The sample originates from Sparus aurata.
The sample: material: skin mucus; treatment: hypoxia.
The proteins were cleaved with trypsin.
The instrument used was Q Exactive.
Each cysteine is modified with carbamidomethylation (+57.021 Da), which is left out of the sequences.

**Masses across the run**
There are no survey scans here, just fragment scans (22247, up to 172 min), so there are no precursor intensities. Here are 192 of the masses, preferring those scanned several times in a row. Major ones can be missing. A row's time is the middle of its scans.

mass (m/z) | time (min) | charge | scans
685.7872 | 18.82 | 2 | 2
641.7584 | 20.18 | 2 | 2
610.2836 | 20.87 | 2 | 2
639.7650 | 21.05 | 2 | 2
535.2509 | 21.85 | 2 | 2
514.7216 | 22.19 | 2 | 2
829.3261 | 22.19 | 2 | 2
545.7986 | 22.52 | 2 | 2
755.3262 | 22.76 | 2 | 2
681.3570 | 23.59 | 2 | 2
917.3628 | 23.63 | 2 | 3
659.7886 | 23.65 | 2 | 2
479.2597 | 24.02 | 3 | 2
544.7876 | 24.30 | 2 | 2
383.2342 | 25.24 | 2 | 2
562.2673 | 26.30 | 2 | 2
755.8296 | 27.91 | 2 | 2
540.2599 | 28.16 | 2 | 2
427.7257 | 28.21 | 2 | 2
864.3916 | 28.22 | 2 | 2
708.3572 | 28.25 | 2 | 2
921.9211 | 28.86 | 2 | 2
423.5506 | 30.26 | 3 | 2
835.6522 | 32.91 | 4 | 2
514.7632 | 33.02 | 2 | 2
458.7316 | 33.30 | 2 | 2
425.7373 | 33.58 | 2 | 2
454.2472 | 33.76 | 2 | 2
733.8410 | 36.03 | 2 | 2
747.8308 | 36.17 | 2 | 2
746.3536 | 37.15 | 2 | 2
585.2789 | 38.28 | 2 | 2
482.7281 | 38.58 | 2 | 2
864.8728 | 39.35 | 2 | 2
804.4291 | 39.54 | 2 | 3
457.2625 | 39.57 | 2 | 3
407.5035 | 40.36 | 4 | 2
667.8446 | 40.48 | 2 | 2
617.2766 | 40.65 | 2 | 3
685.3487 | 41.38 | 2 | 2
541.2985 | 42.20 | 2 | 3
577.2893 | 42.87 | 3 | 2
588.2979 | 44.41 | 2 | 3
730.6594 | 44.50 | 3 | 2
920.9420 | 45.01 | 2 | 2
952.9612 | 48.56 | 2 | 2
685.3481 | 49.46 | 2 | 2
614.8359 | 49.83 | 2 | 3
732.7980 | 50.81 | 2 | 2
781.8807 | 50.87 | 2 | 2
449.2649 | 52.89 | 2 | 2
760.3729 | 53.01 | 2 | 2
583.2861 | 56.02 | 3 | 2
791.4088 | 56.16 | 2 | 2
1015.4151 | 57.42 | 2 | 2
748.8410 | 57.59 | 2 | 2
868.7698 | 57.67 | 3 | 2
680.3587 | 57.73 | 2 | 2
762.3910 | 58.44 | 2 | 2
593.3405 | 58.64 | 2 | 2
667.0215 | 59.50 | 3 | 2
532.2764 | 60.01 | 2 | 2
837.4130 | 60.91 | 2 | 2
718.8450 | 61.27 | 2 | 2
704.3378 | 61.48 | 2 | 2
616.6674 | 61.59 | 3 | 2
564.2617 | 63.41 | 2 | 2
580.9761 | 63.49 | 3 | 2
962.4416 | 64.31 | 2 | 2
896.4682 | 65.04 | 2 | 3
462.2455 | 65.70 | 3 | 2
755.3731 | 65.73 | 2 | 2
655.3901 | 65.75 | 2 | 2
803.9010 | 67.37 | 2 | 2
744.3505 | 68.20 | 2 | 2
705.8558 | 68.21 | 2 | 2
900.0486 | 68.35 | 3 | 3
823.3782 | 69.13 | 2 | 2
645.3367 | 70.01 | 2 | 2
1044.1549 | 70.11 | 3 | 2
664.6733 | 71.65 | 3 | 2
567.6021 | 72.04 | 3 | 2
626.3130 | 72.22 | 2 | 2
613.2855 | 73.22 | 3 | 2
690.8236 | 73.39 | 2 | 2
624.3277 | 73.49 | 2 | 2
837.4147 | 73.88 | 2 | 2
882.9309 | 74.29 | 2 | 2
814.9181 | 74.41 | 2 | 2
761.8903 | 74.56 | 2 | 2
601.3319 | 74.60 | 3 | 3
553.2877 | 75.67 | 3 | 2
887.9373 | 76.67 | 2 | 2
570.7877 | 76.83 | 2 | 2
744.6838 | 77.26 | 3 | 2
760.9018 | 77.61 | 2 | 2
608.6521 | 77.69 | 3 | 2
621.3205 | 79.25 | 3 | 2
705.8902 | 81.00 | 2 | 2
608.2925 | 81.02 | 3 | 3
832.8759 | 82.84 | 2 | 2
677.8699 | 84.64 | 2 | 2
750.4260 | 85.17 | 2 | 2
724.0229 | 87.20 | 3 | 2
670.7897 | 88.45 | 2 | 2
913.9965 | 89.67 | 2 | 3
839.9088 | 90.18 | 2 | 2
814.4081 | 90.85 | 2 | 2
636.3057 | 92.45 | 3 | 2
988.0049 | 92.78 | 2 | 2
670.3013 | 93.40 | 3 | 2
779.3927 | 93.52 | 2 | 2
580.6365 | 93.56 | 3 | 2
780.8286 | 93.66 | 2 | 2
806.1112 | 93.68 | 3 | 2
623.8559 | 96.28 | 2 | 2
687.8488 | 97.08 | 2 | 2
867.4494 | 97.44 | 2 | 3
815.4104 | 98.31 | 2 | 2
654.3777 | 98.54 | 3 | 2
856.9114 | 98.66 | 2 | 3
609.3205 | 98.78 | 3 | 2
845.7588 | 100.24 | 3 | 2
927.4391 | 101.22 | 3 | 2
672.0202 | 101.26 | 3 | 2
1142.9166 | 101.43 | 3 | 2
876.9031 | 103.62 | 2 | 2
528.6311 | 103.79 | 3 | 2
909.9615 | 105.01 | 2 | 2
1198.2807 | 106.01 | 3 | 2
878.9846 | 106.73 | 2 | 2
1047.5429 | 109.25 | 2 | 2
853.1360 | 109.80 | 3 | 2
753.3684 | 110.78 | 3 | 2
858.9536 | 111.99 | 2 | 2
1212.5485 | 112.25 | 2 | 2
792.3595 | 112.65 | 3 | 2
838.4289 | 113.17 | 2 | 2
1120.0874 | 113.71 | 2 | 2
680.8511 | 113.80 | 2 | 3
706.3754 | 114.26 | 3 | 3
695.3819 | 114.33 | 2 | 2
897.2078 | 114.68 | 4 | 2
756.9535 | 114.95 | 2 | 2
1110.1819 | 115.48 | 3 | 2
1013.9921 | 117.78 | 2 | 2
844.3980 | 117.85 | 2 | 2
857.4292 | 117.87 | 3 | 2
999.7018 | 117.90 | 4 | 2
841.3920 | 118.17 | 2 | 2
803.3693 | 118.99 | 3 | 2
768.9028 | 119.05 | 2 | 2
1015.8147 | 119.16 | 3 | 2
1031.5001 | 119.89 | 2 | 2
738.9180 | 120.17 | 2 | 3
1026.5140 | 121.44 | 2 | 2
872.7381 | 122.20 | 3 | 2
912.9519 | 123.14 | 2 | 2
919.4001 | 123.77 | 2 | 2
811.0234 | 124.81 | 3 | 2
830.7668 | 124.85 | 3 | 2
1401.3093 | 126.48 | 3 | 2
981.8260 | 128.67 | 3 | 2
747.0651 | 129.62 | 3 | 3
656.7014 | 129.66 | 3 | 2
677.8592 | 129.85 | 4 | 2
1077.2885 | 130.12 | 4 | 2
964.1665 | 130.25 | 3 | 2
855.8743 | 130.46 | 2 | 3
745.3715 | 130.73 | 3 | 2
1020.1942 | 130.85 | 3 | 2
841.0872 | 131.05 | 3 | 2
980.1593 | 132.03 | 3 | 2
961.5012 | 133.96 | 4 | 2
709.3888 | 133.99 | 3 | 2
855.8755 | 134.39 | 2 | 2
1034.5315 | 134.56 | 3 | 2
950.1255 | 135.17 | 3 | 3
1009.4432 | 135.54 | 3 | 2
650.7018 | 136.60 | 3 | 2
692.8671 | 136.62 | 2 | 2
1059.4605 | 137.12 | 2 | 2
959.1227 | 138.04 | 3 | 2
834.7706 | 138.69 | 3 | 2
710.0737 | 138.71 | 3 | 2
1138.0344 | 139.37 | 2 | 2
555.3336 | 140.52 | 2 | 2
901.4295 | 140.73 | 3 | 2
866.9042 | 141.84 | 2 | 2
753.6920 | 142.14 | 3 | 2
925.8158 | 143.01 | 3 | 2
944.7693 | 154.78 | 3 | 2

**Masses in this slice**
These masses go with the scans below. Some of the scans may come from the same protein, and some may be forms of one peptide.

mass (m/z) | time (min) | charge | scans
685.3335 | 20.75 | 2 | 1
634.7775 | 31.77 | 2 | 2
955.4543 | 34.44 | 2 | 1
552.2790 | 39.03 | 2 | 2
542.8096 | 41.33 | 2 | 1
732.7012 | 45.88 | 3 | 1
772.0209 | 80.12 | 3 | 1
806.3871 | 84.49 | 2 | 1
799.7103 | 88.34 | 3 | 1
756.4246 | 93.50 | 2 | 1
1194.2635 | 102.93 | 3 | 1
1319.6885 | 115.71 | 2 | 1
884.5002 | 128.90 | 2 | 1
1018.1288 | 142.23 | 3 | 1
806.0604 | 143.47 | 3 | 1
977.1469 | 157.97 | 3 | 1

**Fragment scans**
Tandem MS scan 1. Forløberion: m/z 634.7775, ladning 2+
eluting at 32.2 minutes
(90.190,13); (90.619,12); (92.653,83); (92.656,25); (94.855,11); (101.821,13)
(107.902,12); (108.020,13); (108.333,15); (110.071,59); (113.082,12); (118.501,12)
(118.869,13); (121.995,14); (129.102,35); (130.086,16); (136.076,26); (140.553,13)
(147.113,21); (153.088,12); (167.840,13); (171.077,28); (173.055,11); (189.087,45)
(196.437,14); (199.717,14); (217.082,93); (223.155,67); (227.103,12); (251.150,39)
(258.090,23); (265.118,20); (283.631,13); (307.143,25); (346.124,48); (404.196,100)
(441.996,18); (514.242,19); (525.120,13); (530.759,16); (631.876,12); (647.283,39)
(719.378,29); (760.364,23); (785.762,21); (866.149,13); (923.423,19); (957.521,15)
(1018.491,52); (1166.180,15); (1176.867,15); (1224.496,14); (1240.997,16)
Best hit: TDEYLDQPCK
Match probability: 99%
Assignments:
y1-H2O	129.102
y1-NH3	130.086
Imm-Y	136.076
y1	147.113
a2	189.087
b2	217.082
y2	307.143
b3	346.124
y3	404.196
y4-H2O	514.242
y5	647.283
y6	760.364
y7	923.423

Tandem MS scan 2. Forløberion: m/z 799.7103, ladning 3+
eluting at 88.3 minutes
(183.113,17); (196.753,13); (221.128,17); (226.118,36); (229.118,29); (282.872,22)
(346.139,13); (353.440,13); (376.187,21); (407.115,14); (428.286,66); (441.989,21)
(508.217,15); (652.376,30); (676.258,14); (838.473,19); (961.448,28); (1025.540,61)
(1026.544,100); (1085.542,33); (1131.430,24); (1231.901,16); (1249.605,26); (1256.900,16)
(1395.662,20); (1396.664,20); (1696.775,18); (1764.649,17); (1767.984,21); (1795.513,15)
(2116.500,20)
Best hit: LDFTPQQGDFYSCSVSHPALK
Match probability: 90%
Assignments:
b2	229.118
b3	376.187
y4	428.286
y6	652.376
y8	838.473
y10	1085.542
y12	1395.662
y12 isotope	1396.664

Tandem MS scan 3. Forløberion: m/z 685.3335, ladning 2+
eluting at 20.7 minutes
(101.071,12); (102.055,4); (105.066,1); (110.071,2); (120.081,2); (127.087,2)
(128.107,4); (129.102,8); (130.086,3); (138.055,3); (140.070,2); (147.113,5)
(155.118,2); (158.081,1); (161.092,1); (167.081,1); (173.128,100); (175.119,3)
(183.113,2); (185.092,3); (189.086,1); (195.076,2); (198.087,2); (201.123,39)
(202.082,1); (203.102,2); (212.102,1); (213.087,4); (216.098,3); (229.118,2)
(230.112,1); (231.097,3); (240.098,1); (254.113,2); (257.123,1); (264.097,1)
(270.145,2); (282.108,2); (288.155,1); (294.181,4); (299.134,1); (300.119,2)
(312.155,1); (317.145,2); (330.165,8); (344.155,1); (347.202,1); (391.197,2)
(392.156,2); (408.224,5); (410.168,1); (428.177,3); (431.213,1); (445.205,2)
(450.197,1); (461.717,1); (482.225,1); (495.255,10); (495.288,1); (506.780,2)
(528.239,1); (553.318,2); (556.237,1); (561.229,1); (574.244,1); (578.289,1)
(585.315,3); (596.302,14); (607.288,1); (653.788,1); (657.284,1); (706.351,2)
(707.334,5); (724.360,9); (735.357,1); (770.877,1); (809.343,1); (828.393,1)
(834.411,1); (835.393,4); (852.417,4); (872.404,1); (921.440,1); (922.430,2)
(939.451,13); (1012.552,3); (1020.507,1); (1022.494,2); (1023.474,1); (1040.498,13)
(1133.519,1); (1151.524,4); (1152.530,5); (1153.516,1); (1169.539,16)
Best hit: TVETSQQTSNFK
Match probability: 99%
Assignments:
Imm-Q	101.071
Imm-E	102.055
Imm-F	120.081
y1-H2O	129.102
y1-NH3	130.086
y1	147.113
TS-CO internal	161.092
a2	173.128
b2-H2O	183.113
TS internal	189.086
SQ-H2O internal	198.087
b2	201.123
SN internal	202.082
ET-CO internal	203.102
QT-H2O internal	212.102
ET-H2O internal	213.087
SQ internal	216.098
VE internal	229.118
QT internal	230.112
ET internal	231.097
QQ internal	257.123
y2	294.181
TSQ-H2O internal	299.134
b3-H2O	312.155
TSQ internal	317.145
b3	330.165
SQQ internal	344.155
y3-NH3	391.197
y3	408.224
b4	431.213
TSQQ internal	445.205
TSNF internal	450.197
y8-NH3++	461.717
y4	495.255
y5-H2O	578.289
y5	596.302
y6-H2O	706.351
y6-NH3	707.334
y6	724.360
y7-H2O	834.411
y7-NH3	835.393
y7	852.417
y8-H2O	921.440
y8-NH3	922.430
y8	939.451
y9-H2O	1022.494
y9-NH3	1023.474
y9	1040.498
y10-H2O	1151.524
y10-H2O isotope	1152.530
y10	1169.539

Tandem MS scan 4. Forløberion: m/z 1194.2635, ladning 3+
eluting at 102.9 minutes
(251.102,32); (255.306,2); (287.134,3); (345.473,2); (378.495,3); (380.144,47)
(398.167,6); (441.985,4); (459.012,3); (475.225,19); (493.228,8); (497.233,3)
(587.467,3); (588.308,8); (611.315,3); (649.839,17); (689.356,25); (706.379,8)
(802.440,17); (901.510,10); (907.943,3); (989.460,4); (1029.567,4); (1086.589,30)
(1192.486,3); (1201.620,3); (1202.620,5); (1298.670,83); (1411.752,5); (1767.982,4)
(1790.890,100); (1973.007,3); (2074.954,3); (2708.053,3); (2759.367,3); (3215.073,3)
Best hit: no confident match

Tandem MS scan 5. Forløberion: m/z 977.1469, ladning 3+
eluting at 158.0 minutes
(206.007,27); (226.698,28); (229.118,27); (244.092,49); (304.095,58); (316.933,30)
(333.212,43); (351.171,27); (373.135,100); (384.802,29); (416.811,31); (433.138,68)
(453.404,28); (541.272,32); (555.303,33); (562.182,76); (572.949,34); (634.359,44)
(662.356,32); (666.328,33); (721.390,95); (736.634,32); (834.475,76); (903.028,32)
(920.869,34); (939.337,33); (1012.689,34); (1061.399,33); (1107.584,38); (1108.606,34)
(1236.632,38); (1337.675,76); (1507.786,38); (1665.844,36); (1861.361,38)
Best hit: [Acetyl]-M[Oxidation]NEEYDVIVLGTGLTECILSGIMSVK
Match probability: 99%
Assignments:
NE internal	244.092
b2	304.095
y3	333.212
NEE internal	373.135
b3	433.138
b4	562.182
y6	634.359
y7	721.390
y8	834.475
b7	939.337
y10	1107.584
y11	1236.632
y12	1337.675
y14	1507.786
y16	1665.844

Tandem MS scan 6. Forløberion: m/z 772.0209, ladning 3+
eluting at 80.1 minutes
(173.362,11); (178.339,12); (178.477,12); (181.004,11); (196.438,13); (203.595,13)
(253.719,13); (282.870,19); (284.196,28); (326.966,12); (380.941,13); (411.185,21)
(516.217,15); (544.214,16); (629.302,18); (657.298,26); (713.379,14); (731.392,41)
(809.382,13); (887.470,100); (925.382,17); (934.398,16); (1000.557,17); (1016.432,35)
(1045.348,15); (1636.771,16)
Best hit: LGIYGDMGTHTCGGYPGTTLDK
Match probability: 60%
Assignments:
b3	284.196
y7-H2O	713.379
y7	731.392
y18-H2O++	925.382
y18++	934.398

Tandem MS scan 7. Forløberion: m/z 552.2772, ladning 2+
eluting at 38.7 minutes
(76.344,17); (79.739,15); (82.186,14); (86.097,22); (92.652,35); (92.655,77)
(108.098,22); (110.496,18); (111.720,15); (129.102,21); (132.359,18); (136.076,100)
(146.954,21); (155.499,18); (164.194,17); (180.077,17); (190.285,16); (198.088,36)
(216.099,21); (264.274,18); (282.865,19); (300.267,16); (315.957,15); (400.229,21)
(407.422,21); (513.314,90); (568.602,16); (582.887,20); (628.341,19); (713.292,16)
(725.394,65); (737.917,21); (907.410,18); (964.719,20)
Best hit: QSYPDLPQR
Match probability: 99%
Assignments:
Imm-L/I	86.097
Imm-Y	136.076
b2-H2O	198.088
b2	216.099
y3	400.229
y4	513.314
y5	628.341
y6	725.394

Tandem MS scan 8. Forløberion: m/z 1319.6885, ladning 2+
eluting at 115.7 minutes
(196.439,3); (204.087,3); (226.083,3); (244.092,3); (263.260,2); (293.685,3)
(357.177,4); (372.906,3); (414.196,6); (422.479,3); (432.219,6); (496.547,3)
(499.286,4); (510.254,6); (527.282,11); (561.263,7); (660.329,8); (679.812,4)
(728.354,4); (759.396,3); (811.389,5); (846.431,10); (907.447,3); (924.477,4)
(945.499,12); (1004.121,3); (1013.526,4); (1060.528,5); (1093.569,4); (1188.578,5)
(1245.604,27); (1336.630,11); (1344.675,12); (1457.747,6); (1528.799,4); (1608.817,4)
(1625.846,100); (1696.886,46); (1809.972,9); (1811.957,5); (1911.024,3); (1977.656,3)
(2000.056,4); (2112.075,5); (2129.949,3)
Best hit: AVENINSTIAPALVGQDVSVVEQER
Match probability: 99%
Assignments:
EN-H2O internal	226.083
EN internal	244.092
ENI internal	357.177
b4	414.196
y3	432.219
a5	499.286
b5-NH3	510.254
b5	527.282
y4	561.263
y5	660.329
b7	728.354
y6	759.396
b8-H2O	811.389
y7	846.431
b9-H2O	924.477
y8	945.499
b10	1013.526
y9	1060.528
y10	1188.578
y11	1245.604
y12	1344.675
y13	1457.747
y14	1528.799
y15-NH3	1608.817
y15	1625.846
y16	1696.886
y17	1809.972
y18	1911.024
y20	2112.075

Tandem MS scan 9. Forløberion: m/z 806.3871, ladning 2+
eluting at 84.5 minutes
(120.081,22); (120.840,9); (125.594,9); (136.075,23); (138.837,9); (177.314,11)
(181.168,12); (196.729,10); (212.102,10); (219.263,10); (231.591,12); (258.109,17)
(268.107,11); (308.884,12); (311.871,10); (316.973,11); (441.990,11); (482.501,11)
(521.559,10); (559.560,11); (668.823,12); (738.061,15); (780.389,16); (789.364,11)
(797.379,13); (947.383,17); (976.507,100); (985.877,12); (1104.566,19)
Best hit: QESYQPVVDYIDR
Match probability: 90%
Assignments:
Imm-Y	136.075
b2	258.109
y11-H2O++	668.823
y6	780.389
parent-H2O++	797.379
y8	976.507
y9	1104.566

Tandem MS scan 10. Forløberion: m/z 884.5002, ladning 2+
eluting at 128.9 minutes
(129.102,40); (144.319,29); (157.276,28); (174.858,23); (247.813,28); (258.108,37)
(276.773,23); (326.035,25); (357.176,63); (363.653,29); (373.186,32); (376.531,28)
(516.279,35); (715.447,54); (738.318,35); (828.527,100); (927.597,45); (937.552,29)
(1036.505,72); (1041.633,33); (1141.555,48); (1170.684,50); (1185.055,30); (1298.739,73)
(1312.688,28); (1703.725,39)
Best hit: none found

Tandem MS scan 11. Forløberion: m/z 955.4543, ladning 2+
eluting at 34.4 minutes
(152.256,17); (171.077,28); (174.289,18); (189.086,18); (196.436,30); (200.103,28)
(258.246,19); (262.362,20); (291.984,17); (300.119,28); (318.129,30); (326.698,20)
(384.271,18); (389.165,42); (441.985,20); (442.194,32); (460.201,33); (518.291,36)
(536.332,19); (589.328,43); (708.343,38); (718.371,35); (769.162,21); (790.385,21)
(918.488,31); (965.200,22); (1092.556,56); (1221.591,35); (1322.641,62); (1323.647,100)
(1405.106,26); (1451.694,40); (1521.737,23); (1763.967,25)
Best hit: STEAAQTESSSLEAGGVSAK
Match probability: 99%
Assignments:
b2-H2O	171.077
b2	189.086
AQ internal	200.103
b3-H2O	300.119
b3	318.129
b4	389.165
b5-H2O	442.194
b5	460.201
y6	518.291
y7	589.328
y8	718.371
y10	918.488
y12	1092.556
y13	1221.591
y14	1322.641
y14 isotope	1323.647
y16	1521.737

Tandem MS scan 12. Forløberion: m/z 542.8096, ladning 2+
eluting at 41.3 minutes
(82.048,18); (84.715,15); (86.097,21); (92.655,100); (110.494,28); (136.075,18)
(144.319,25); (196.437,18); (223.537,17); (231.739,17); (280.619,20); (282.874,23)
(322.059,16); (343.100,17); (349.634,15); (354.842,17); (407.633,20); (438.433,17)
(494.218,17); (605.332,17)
Best hit: KLHTKSQDK
Match probability: 60%
Assignments:
Imm-L/I	86.097
y5	605.332

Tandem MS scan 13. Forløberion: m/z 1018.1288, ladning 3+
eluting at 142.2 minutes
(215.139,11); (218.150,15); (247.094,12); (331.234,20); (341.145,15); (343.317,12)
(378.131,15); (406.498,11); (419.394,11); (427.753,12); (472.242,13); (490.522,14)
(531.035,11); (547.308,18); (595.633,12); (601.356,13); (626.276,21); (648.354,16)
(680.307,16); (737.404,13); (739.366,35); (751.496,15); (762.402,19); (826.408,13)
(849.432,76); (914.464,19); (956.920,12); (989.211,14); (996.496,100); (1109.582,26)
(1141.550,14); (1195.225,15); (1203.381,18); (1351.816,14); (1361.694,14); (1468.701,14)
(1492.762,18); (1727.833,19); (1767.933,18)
Best hit: QETLGNISAMNYDFDDELFSNTSELAK
Match probability: 90%
Assignments:
TL internal	215.139
y2	218.150
y3	331.234
b3-H2O	341.145
DFD internal	378.131
b4	472.242
y5	547.308
b6-NH3	626.276
y6	648.354
b7-NH3	739.366
y7	762.402
b8-NH3	826.408
y8	849.432
b9	914.464
y9	996.496
y10	1109.582
b11-H2O	1141.550
y13	1468.701

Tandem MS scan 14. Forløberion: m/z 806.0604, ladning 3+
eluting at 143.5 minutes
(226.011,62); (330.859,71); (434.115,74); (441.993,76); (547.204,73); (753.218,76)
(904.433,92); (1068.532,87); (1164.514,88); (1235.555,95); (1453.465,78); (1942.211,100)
Best hit: NAPSPAATSSLAIAEMVADEVESR
Match probability: 60%
Assignments:
y8	904.433
b12	1068.532
y10	1164.514
y11	1235.555

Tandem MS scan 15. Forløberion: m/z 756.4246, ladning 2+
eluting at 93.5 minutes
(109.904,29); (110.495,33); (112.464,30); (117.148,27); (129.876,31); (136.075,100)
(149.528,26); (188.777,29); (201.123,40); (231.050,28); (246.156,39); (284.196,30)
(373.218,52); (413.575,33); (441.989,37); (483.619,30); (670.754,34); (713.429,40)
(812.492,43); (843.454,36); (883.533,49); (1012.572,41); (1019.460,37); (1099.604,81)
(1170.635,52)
Best hit: EVLASEAVLNIPTR
Match probability: 99%
Assignments:
a2	201.123
VLA internal	284.196
y3	373.218
y6	713.429
y7	812.492
y8	883.533
y9	1012.572
y10	1099.604
y11	1170.635

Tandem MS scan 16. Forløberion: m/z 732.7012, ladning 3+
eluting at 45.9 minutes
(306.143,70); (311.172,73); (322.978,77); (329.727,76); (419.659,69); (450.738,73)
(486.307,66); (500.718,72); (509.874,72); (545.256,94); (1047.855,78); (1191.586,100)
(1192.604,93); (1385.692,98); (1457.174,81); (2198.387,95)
Best hit: QEAPTAAAAPPPPAPAAAAPADDK
Match probability: 60%
Assignments:
AAAP internal	311.172
y5	545.256
y13	1191.586
y15	1385.692

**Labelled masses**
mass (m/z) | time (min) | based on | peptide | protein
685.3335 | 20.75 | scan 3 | TVETSQQTSNFK | B30.2/SPRY domain-containing protein (A0A671Y2X0)
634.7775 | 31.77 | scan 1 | TDEYLDQPCK | GDI2
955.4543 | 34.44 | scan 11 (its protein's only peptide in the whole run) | STEAAQTESSSLEAGGVSAK | NUDCD3 (rests on one peptide)
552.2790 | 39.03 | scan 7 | QSYPDLPQR | B30.2/SPRY domain-containing protein (A0A671Y2X0)
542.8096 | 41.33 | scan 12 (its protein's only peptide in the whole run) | KLHTKSQDK (uncertain) | DOCK1, if the peptide is right (rests on one peptide)
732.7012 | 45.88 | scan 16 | QEAPTAAAAPPPPAPAAAAPADDK (uncertain) | Keratin, type I cytoskeletal 18-like (A0A671WW90) (or a close relative), if the peptide is right
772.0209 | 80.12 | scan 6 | LGIYGDMGTHTCGGYPGTTLDK (uncertain) | NAGA, if the peptide is right
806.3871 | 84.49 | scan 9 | QESYQPVVDYIDR | SEPTIN10
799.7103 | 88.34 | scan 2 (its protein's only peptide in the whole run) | LDFTPQQGDFYSCSVSHPALK | HLA class II histocompatibility antigen, DP alpha 1 chain-like (A0A671TW68) (rests on one peptide)
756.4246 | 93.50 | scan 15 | EVLASEAVLNIPTR | CWF19L1
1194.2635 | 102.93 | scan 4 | unassigned | -
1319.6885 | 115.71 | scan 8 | AVENINSTIAPALVGQDVSVVEQER | eno1b
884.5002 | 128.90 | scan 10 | unassigned | -
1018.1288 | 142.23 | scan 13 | QETLGNISAMNYDFDDELFSNTSELAK | a variant or close relative of DAPK1
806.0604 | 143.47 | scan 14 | NAPSPAATSSLAIAEMVADEVESR (uncertain) | L2HGDH, if the peptide is right
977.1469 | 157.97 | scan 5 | [Acetyl]-M[Oxidation]NEEYDVIVLGTGLTECILSGIMSVK | GDI2

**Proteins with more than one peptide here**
- Scans 1 and 5: 2 peptides of Rab GDP dissociation inhibitor (GDI2, A0A671WSN2). These scans cover residues 1-26 and 194-203 of its 446 residues.
- Scans 3 and 7: 2 peptides of B30.2/SPRY domain-containing protein (LOC115570627, A0A671Y2X0). These scans cover residues 44-55 and 545-553 of its 702 residues.